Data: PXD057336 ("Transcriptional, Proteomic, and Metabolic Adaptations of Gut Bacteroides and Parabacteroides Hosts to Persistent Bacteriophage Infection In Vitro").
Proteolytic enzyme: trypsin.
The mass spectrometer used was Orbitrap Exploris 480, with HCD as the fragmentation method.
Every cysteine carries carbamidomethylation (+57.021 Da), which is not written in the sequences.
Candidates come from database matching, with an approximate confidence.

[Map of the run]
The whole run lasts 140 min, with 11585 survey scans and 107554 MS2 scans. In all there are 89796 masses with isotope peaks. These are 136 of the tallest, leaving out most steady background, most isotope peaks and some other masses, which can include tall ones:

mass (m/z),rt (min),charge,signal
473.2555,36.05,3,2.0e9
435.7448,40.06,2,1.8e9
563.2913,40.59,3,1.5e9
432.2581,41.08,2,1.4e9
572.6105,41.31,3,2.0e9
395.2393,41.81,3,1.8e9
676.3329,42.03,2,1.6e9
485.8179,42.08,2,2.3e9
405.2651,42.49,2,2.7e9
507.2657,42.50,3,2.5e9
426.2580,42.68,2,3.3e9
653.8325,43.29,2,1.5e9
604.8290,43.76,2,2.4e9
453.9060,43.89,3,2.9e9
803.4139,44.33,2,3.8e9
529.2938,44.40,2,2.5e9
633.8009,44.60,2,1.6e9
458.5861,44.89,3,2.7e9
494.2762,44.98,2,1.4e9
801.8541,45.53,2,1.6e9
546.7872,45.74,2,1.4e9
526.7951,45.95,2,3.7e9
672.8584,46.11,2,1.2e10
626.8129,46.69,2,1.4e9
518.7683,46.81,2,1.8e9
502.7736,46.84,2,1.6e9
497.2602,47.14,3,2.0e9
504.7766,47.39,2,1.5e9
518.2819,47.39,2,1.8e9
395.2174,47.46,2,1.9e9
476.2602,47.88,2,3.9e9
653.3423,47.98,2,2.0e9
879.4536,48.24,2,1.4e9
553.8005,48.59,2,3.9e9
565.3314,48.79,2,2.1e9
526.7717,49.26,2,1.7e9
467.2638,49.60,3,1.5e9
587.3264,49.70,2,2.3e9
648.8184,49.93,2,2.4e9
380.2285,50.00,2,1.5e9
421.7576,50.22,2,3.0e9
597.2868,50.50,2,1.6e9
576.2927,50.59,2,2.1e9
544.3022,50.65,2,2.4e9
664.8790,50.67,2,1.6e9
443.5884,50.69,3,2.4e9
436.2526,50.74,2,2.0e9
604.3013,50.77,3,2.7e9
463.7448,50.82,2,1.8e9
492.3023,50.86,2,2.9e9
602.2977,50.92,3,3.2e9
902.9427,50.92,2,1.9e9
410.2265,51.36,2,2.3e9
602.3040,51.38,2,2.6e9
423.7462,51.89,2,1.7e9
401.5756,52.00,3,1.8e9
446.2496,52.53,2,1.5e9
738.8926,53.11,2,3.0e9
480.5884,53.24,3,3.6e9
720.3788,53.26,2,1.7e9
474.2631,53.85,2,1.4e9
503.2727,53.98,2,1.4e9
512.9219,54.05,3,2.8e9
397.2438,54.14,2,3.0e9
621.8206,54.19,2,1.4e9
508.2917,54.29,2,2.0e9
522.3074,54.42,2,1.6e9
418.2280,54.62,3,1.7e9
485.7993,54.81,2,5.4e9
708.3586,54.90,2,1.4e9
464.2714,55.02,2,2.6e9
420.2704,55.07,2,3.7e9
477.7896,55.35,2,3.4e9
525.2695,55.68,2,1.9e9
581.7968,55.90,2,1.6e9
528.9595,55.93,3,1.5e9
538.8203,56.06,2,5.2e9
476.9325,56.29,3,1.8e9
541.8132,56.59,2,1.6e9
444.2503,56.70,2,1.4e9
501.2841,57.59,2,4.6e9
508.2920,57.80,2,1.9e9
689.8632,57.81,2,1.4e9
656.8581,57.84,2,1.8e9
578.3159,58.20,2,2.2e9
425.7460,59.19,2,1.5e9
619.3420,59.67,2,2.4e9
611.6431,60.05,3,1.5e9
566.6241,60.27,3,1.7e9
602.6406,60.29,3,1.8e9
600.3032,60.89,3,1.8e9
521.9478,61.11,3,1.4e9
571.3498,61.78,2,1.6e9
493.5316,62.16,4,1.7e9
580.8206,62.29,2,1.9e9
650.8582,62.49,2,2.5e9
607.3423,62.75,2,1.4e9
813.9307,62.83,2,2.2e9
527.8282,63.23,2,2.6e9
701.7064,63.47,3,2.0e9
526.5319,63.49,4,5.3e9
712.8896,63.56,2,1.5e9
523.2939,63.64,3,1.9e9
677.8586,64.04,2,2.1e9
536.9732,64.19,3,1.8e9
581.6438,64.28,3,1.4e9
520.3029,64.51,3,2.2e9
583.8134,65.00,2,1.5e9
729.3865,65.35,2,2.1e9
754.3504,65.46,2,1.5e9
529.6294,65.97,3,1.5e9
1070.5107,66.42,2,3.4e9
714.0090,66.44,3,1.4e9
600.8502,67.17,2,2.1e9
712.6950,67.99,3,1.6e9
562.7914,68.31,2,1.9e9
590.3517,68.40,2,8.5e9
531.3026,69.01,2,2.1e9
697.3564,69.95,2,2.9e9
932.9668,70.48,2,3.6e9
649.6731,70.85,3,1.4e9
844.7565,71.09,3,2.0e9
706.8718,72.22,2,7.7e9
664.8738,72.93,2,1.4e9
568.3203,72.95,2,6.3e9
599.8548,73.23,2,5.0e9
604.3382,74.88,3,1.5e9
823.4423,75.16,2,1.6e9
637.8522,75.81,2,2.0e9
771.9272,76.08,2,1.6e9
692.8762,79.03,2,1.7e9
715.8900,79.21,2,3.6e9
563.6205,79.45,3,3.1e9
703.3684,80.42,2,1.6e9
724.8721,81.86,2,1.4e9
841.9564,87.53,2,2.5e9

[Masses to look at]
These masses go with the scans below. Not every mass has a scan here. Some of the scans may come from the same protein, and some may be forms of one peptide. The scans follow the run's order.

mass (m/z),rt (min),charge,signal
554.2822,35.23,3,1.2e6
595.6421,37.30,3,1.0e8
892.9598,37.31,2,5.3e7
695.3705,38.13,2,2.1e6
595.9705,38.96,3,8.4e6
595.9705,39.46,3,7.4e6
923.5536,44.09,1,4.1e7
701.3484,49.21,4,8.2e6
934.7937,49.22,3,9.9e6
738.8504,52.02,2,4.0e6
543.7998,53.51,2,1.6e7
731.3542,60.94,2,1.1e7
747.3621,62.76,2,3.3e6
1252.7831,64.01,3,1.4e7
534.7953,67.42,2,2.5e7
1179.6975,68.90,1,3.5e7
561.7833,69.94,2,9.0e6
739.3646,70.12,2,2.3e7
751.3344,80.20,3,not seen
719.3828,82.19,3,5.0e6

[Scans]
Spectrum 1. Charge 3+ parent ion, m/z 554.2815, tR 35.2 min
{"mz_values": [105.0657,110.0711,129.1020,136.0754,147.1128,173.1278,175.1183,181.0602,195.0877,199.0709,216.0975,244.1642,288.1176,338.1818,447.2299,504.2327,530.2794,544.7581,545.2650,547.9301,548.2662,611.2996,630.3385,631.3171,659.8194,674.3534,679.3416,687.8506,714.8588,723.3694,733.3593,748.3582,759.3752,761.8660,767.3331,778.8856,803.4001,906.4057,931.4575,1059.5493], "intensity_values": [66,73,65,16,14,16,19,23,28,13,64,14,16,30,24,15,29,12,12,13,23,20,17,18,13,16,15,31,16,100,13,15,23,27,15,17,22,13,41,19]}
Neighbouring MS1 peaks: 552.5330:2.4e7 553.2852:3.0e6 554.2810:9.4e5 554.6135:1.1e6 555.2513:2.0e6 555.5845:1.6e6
Ions assigned: y1 +R = 175.12 | y4 +NSA = 447.23 | y6 +NL = 674.35 | y7 +E = 803.40 | y8 +Q = 931.46 | y9 +K = 1059.55 | y9^2+ = 530.28 | y11^2+ +TV = 630.34 | y12^2+ +D = 687.85 | y13^2+ +A = 723.37 | b2 +SQ = 216.10 | y12-NH3^2+ = 679.34 | y13-NH3^2+ = 714.86 | y14-NH3^2+ = 778.89 | b2-NH3 = 199.07 | int ADT = 288.12
Match: SQADTVKQENLNSAR (prob. 0.99)

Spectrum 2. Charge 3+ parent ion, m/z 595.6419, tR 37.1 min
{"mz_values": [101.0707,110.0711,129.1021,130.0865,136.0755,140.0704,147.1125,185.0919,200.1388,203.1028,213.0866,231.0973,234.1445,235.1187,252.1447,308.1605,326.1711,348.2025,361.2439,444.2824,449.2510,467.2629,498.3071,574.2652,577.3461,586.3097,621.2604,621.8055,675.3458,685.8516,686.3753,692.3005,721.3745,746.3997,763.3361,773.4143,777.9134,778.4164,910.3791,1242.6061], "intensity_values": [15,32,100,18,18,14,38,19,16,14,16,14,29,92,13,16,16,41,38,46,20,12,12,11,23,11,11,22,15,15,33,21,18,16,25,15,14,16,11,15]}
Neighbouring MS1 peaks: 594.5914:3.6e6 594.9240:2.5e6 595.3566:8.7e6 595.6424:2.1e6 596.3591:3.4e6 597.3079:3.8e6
Ions assigned: y1 +K = 147.11 | y2 +S = 234.14 | y4 +PL = 444.28 | y6 +NQ = 686.38 | y7 +S = 773.41 | y12 = 1242.61 | y12^2+ = 621.81 | y13^2+ +K = 685.85 | y14^2+ +A = 721.37 | y15^2+ +I = 777.91 | b2 +ET = 231.10 | y1-H2O = 129.10 | y1-NH3 = 130.09 | b2-H2O = 213.09 | b3-H2O = 326.17 | a2 = 203.10 | immonium Q = 101.07 | y15^2+ isotope = 778.42
Match: ETIAKPSGNNSNQPLSK (prob. 0.99)
Probable second peptide in the scan: KNTPYAAQM[Oxidation]AAQDCAK/3 at m/z 595.27, with b6 = 675.35 | y6 = 692.30 | y7 = 763.34 | y8 = 910.38

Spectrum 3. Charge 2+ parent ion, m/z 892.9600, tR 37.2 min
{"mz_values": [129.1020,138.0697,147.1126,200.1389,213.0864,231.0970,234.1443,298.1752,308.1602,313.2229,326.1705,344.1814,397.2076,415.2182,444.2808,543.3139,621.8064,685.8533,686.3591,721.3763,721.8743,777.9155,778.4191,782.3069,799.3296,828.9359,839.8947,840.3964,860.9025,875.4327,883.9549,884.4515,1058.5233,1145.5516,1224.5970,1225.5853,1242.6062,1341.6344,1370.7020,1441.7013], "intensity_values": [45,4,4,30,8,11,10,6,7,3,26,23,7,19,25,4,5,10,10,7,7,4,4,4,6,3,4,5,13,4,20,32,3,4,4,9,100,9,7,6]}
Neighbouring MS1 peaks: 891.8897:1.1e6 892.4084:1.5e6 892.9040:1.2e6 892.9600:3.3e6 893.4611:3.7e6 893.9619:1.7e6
Same neutral mass as scan 2, in a different charge state and at about the same time. The peaks in common include that scan's y1, y2, y4, y12, y12^2+, y13^2+, y14^2+ and y15^2+.
Ions assigned: y1 +K = 147.11 | y2 +S = 234.14 | y4 +PL = 444.28 | y10 = 1058.52 | y11 +S = 1145.55 | y12 +P = 1242.61 | y12^2+ = 621.81 | y13 +K = 1370.70 | y13^2+ = 685.85 | y14^2+ +A = 721.38 | y15^2+ +I = 777.92 | b2 +ET = 231.10 | b3 +I = 344.18 | b4 +A = 415.22 | b5 +K = 543.31 | b13 = 1341.63 | y1-H2O = 129.10 | y12-H2O = 1224.60 | y12-NH3 = 1225.59 | b2-H2O = 213.09 | b3-H2O = 326.17 | b4-H2O = 397.21 | precursor-H2O^2+ = 883.95 | precursor-NH3^2+ = 884.45 | int AK = 200.14 | int PLS = 298.18 | int IAK = 313.22 | y13^2+ isotope = 686.36 | y14^2+ isotope = 721.87 | y15^2+ isotope = 778.42
Match: ETIAKPSGNNSNQPLSK (prob. 0.99)

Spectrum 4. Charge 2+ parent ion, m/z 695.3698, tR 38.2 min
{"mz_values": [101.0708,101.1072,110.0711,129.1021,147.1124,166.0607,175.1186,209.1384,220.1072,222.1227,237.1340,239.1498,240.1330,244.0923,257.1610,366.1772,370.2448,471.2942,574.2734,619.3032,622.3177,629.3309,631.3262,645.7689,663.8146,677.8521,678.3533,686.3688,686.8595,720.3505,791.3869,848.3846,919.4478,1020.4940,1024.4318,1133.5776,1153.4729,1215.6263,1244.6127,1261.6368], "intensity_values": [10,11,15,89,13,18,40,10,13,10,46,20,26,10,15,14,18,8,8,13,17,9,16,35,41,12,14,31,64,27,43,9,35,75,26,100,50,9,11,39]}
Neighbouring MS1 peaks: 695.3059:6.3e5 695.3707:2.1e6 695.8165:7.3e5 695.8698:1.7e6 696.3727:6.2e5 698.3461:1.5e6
Ions assigned: y1 +R = 175.12 | y5 = 619.30 | y6 +T = 720.35 | y7 +A = 791.39 | y8 +Q = 919.45 | y9 +T = 1020.49 | y10 +L = 1133.58 | y11 +Q = 1261.64 | y11^2+ = 631.33 | b2 +KQ = 257.16 | b3 +L = 370.24 | b4 +T = 471.29 | b11 = 1215.63 | y11-NH3 = 1244.61 | y11-H2O^2+ = 622.32 | b2-H2O = 239.15 | b2-NH3 = 240.13 | a1 = 101.11 | precursor-H2O^2+ = 686.37 | precursor-NH3^2+ = 686.86 | immonium Q = 101.07
Match: KQLTQATSEIDR (prob. 0.99)

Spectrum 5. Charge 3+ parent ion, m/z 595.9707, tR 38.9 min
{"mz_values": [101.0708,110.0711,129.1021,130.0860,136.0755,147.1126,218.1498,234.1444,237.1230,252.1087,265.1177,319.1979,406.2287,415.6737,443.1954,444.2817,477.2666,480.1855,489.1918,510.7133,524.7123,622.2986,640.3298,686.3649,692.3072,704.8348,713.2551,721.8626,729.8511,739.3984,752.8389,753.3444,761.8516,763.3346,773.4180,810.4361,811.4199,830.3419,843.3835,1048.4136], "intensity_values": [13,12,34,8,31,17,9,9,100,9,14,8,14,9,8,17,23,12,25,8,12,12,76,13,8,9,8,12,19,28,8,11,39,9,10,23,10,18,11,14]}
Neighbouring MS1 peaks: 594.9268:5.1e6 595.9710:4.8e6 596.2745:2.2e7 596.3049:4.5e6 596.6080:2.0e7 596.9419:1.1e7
Ions assigned: y1 +K = 147.11 | y2 +S = 234.14 | y4 +PL = 444.28 | y7 +SNQ = 773.42 | y12^2+ = 622.30 | y14^2+ +AK = 721.86 | y1-H2O = 129.10 | y1-NH3 = 130.09 | immonium Q = 101.07
Match: ETIAKPSGNN[Deamidated]SNQPLSK (prob. 0.45); ETIAKPSGN[Deamidated]NSNQPLSK (prob. 0.35)
Positional isomers that this scan does not fully resolve.

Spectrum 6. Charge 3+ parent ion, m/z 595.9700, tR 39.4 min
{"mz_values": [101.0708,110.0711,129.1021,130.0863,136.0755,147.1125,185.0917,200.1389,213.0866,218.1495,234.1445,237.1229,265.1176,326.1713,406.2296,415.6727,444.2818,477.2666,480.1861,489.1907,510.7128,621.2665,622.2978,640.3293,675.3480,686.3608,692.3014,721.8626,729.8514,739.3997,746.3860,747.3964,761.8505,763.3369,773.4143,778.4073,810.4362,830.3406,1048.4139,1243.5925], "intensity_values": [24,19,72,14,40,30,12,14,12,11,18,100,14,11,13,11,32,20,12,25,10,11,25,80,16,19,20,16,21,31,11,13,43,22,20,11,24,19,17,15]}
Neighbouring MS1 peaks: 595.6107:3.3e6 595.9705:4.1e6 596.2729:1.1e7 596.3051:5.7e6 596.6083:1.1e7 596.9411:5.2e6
Compared with scan 3, this peptide measures about 0.98 Da heavier. Shared peaks include scan 3's y1, y2 and y4. Shifted by that mass, divided by the ion's charge: that scan's y12 to 1243.59, y12^2+ to 622.30, y14^2+ to 721.86, y15^2+ to 778.41.
Ions assigned: y1 +K = 147.11 | y2 +S = 234.14 | y4 +PL = 444.28 | y7 +SNQ = 773.41 | y12 = 1243.59 | y12^2+ = 622.30 | y14^2+ +AK = 721.86 | y15^2+ +I = 778.41 | y1-H2O = 129.10 | y1-NH3 = 130.09 | b2-H2O = 213.09 | b3-H2O = 326.17 | immonium Q = 101.07
Match: ETIAKPSGNN[Deamidated]SNQPLSK (prob. 0.50); ETIAKPSGN[Deamidated]NSNQPLSK (prob. 0.35)
Positional isomers that this scan does not fully resolve.

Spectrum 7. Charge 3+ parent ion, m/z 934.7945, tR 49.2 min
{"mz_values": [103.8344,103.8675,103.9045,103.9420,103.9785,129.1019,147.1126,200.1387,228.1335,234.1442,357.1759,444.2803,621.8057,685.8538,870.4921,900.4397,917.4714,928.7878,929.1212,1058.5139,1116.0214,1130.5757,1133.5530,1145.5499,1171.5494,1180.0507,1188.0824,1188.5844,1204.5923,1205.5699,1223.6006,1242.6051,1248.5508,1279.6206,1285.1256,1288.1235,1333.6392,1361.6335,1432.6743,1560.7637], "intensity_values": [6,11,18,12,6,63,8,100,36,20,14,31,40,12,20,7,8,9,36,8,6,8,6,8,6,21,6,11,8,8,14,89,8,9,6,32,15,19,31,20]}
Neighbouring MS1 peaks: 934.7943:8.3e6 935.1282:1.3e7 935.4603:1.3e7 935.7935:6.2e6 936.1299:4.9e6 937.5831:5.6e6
Against scan 3, this peptide measures about 1017.46 Da heavier. Recurring here: scan 3's y1, y2, y4, y10, y11, y12, y12^2+ and y13^2+. Moved by the same mass: scan 3's b2 to 1248.55 (b11 here), b3 to 1361.63 (b12 here), b4 to 1432.67 (b13 here), b5 to 1560.76 (b14 here).
Ions assigned: y1 +K = 147.11 | y2 +S = 234.14 | y4 +PL = 444.28 | y10 = 1058.51 | y11 +S = 1145.55 | y12 +P = 1242.61 | y12^2+ = 621.81 | y13^2+ +K = 685.85 | y21^2+ = 1130.58 | y22^2+ +D = 1188.08 | y23^2+ +A = 1223.60 | y24^2+ +E = 1288.12 | b2 +NI = 228.13 | b3 +E = 357.18 | b11 = 1248.55 | b12 +I = 1361.63 | b13 +A = 1432.67 | b14 +K = 1560.76 | b21^2+ = 1116.02 | b22^2+ +Q = 1180.05 | b24^2+ +PL = 1285.13 | y1-H2O = 129.10 | a2 = 200.14 | a12 = 1333.64 | precursor-H2O^3+ = 928.79 | precursor-NH3^3+ = 929.12 | y22^2+ isotope = 1188.58
Match: NIEADTSMRETIAKPSGNNSNQPLSK (prob. 0.99)

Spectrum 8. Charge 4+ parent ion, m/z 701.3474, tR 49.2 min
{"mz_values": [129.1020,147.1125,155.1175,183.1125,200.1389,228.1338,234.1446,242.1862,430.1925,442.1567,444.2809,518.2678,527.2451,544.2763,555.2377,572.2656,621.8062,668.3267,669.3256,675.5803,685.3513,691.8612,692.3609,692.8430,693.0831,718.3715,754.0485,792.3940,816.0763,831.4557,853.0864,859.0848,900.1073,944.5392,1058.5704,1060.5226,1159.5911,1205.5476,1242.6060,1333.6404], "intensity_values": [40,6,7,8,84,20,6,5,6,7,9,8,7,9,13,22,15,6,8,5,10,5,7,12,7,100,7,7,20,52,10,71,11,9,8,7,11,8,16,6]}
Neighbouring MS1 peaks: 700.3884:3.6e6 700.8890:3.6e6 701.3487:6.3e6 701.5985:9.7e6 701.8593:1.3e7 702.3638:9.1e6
Same neutral mass as scan 7, in a different charge state and at about the same time. Shared peaks include scan 7's b2, y1, y2, y4, y12 and y12^2+.
Ions assigned: y1 +K = 147.11 | y2 +S = 234.14 | y4 +PL = 444.28 | y12 = 1242.61 | y12^2+ = 621.81 | y21^3+ = 754.05 | y22^3+ +D = 792.39 | y23^3+ +A = 816.08 | y24^3+ +E = 859.08 | b2 +NI = 228.13 | y1-H2O = 129.10 | a2 = 200.14
Match: NIEADTSMRETIAKPSGNNSNQPLSK (prob. 0.90)

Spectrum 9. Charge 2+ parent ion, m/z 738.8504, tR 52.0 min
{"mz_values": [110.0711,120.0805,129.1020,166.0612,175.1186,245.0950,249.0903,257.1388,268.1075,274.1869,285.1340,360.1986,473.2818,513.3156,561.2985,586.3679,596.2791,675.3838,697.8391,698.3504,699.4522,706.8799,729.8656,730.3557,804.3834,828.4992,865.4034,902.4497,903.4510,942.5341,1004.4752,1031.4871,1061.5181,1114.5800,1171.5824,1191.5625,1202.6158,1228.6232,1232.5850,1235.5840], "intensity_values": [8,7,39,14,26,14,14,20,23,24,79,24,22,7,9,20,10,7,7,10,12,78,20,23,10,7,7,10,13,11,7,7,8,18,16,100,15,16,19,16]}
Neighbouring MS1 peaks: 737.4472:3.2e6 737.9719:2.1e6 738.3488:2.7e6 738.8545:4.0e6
Ions assigned: y1 +R = 175.12 | y3 +AN = 360.20 | y4 +I = 473.28 | y5 +I = 586.37 | y6 +I = 699.45 | y7 +E = 828.50 | y8 +N = 942.53 | y10 +GD = 1114.58 | y11 +N = 1228.62 | b2 +M[Oxidation]T = 249.09
Match: M[Oxidation]TNGDNEIIIANR (prob. 0.90)

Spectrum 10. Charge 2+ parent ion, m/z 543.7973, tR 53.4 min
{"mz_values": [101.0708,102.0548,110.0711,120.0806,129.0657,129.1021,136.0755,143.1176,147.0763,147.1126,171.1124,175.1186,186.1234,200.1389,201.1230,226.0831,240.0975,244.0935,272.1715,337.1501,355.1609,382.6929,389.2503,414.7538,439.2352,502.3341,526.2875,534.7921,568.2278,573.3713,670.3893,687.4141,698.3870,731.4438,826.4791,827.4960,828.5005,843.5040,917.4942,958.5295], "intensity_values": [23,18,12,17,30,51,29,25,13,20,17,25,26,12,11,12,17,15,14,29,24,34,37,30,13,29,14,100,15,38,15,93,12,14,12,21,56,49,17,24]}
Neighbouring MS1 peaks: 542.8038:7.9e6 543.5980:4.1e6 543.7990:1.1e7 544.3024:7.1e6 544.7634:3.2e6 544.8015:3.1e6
Ions assigned: y1 +R = 175.12 | y3 +TI = 389.25 | y4 +I = 502.33 | y5 +A = 573.37 | y6 +N = 687.41 | y8 +GV = 843.50 | y9 +N[Deamidated] = 958.53 | b2 +QN[Deamidated] = 244.09 | y6-NH3 = 670.39 | y8-NH3 = 826.48 | b2-H2O = 226.08 | a1 = 101.07 | precursor-H2O^2+ = 534.79
Match: QN[Deamidated]GVNAITIR (prob. 0.98)

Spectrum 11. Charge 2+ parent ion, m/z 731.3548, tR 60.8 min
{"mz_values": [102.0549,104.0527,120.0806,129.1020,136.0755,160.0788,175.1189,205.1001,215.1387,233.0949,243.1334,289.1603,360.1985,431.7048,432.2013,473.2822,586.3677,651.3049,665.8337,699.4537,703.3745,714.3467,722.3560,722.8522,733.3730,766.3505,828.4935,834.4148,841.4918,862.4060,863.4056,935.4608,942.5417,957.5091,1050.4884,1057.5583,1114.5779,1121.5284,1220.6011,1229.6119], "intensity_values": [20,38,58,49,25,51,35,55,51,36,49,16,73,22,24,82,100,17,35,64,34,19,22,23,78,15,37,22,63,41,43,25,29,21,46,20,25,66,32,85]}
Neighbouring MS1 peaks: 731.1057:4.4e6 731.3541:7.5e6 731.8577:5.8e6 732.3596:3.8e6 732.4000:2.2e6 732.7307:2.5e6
Compared with scan 9, the neutral mass is about 14.99 Da lighter. Shared peaks include that scan's y1, y3, y4, y5, y6, y7, y8 and y10.
Ions assigned: y1 +R = 175.12 | y2 +N = 289.16 | y3 +A = 360.20 | y4 +I = 473.28 | y5 +I = 586.37 | y6 +I = 699.45 | y7 +E = 828.49 | y8 +N = 942.54 | y9 +D = 1057.56 | y10 +G = 1114.58 | y11 +N[Deamidated] = 1229.61 | y12^2+ +T = 665.83 | b2 +MT = 233.09 | a2 = 205.10 | precursor-H2O^2+ = 722.36 | int EI-CO = 215.14 | int EI = 243.13 | immonium E = 102.05 | immonium M = 104.05 | precursor-H2O^2+ isotope = 722.85
Match: MTN[Deamidated]GDNEIIIANR (prob. 0.99)

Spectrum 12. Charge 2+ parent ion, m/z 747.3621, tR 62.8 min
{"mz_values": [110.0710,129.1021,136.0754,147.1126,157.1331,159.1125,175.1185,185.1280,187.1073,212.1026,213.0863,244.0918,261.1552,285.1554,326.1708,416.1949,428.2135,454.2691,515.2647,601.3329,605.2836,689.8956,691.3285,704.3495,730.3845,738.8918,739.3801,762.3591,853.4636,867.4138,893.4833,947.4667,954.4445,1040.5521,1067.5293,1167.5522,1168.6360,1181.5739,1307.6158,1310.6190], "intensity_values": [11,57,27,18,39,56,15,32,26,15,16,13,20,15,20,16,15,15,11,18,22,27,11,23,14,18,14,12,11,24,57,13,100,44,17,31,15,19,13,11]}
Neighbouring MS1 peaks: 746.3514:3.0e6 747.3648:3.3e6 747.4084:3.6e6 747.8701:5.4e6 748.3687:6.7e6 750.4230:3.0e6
Ions assigned: y1 +K = 147.11 | y2 +N = 261.16 | y11 = 1307.62 | b2 +SV = 187.11 | y1-H2O = 129.10 | a2 = 159.11
Match: SVTDDNDLM[Oxidation]IINK (prob. 0.90)

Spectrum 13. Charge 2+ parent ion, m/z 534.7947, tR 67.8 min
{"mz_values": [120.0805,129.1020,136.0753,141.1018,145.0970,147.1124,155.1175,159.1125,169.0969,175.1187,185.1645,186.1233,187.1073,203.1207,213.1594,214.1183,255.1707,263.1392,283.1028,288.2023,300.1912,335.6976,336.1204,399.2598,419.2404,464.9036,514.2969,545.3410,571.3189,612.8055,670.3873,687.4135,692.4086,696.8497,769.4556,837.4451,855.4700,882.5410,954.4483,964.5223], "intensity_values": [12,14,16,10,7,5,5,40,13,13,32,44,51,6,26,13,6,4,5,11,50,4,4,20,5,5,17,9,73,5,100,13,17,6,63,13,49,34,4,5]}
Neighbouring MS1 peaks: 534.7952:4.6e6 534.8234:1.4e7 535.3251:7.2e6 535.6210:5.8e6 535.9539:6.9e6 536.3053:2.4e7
Ions assigned: y1 +R = 175.12 | y5 = 545.34 | y6 +F = 692.41 | y7 +Y = 855.47 | b2 +NV = 214.12 | a2 = 186.12 | immonium F = 120.08 | immonium Y = 136.08
Match: NVYFTGIVR (prob. 0.80)
Probable second peptide in the scan: SVIVVGPELR/2 at m/z 534.82, with b2 = 187.11 | y2 = 288.20 | b3 = 300.19 | b4 = 399.26 | y4 = 514.30 | y5 = 571.32 | y6 = 670.39 | y7 = 769.46 | y8 = 882.54

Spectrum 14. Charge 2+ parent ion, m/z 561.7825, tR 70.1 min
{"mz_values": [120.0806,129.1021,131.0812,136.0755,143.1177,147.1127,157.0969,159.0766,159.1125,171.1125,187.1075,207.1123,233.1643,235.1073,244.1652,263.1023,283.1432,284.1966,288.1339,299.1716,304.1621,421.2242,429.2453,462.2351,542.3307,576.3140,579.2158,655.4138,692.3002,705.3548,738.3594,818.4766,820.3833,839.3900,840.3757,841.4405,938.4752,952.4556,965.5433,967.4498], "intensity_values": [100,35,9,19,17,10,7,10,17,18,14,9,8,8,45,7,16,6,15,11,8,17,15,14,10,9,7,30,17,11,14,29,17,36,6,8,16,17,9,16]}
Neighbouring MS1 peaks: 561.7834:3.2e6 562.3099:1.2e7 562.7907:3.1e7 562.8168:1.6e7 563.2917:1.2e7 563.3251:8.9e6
Ions assigned: y2 +ER = 304.16 | y4 +CD = 579.22 | y5 +L = 692.30 | y7 +LF = 952.46 | b2 +AV = 171.11 | b3 +L = 284.20 | a2 = 143.12 | immonium F = 120.08
Match: AVLFLCDER (prob. 0.99)
Probable second peptide in the scan: ASFYINAIPK/2 at m/z 562.31, with y1 = 147.11 | b2 = 159.08 | y2 = 244.17 | y5 = 542.33 | y6 = 655.41 | y7 = 818.48 | y8 = 965.54

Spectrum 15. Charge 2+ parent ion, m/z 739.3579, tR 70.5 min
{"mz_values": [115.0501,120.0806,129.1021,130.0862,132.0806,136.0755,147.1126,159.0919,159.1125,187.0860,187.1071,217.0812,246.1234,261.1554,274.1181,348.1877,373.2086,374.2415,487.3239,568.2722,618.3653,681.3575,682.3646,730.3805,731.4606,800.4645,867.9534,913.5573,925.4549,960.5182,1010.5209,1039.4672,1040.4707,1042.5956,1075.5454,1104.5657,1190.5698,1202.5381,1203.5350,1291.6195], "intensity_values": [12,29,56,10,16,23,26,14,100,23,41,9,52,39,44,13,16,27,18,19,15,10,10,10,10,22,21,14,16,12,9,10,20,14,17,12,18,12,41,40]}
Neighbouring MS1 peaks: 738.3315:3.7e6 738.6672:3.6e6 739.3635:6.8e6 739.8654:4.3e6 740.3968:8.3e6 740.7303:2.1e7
Against scan 12, this peptide measures about 16.01 Da lighter. Recurring here: that scan's b2, y1 and y2. Shifted by that mass: that scan's y11 to 1291.62.
Ions assigned: y1 +K = 147.11 | y2 +N = 261.16 | y3 +I = 374.24 | y4 +I = 487.32 | y5 +M = 618.37 | y8 +NDL = 960.52 | y9 +D = 1075.55 | y10 +D = 1190.57 | y11 +T = 1291.62 | b2 +SV = 187.11 | y1-H2O = 129.10 | y1-NH3 = 130.09 | a2 = 159.11 | int TD = 217.08
Match: SVTDDNDLMIINK (prob. 0.90)

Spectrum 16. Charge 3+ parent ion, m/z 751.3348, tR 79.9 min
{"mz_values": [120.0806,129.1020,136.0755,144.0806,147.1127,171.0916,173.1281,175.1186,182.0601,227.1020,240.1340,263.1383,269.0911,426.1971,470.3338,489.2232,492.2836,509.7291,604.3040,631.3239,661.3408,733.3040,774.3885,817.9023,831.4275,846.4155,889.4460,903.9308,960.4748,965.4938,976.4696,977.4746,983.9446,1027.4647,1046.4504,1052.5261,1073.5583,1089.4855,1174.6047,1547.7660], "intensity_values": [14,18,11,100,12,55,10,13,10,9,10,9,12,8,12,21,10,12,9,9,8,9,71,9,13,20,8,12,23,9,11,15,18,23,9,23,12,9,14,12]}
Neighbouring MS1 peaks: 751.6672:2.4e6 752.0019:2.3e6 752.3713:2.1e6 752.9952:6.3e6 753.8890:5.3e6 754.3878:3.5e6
Ions assigned: no assignments
Match: no confident match

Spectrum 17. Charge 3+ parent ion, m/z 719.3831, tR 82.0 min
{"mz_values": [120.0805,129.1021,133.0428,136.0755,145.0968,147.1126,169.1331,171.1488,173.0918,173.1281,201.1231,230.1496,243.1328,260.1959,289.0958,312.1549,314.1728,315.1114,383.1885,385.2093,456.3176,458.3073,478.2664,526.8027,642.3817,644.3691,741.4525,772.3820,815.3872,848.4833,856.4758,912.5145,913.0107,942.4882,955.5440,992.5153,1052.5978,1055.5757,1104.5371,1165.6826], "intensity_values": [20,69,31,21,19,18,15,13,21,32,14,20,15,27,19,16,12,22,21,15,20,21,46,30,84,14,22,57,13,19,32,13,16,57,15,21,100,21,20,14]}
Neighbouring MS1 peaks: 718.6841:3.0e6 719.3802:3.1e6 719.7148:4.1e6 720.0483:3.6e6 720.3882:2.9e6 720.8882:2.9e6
Ions assigned: y1 +K = 147.11 | y2 +I = 260.20 | y6 = 642.38 | y7 +V = 741.45 | y8 +D = 856.48 | y9 +V = 955.54 | y10 +P = 1052.60 | y10^2+ = 526.80 | y11 +L = 1165.68 | y16^2+ = 848.48 | y17^2+ +Q = 912.51 | y18^2+ +C = 992.52 | b2 +AT = 173.09 | b10 = 1104.54 | y1-H2O = 129.10 | b3-H2O = 315.11 | a2 = 145.10 | int VT-CO = 173.13 | int VT = 201.12 | int TK = 230.15 | int CQ = 289.10 | int PVD = 312.15 | int VDV = 314.17 | immonium C(cam) = 133.04 | y17^2+ isotope = 913.01
Match: ATCQSDVTKLPVDVPGIDIK (prob. 0.99)

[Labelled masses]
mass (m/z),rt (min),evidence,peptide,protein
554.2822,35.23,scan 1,SQADTVKQENLNSAR,DUF115 domain-containing protein (A0A414L8W4)
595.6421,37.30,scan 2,ETIAKPSGNNSNQPLSK,floA
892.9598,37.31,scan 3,ETIAKPSGNNSNQPLSK,floA
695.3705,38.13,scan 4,KQLTQATSEIDR,Transporter (A0A4Q5HF87)
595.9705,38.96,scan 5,ETIAKPSGNN[Deamidated]SNQPLSK (site uncertain),floA
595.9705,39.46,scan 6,ETIAKPSGNN[Deamidated]SNQPLSK (site uncertain),floA
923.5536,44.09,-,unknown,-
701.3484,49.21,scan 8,NIEADTSMRETIAKPSGNNSNQPLSK,floA
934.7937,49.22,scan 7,NIEADTSMRETIAKPSGNNSNQPLSK,floA
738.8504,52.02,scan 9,M[Oxidation]TNGDNEIIIANR,gyrA
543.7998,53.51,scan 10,QN[Deamidated]GVNAITIR,gyrA
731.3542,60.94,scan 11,MTN[Deamidated]GDNEIIIANR,gyrA
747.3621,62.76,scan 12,SVTDDNDLM[Oxidation]IINK,gyrA
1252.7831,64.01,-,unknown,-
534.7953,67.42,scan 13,NVYFTGIVR (uncertain),"valS, if the peptide is right"
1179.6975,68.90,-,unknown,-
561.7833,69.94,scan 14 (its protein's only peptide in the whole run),AVLFLCDER,3-oxoacyl-[acyl-carrier-protein] reductase FabG (A0A6N2XCW6) (rests on one peptide)
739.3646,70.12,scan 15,SVTDDNDLMIINK,gyrA
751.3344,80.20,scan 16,unknown,-
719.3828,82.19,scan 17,ATCQSDVTKLPVDVPGIDIK,Transporter (A0A4Q5HF87)

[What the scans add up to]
- Scans 2, 3, 5, 6, 7 and 8: 2 peptides of Flotillin-like protein FloA (floA, A0AB37MAW9, Bacteroides intestinalis). These scans cover residues 308-333 of its 333 residues.
- Scans 4 and 17: 2 peptides of Transporter (EAJ06_12115, A0A4Q5HF87, Bacteroides intestinalis). These scans cover residues 70-89 and 116-127 of its 420 residues.
- Scans 9, 10, 11, 12 and 15: 3 peptides of DNA gyrase subunit A (gyrA, A0A3E4L0U4, Bacteroides intestinalis). These scans cover residues 636-645, 655-667 and 760-772 of its 856 residues.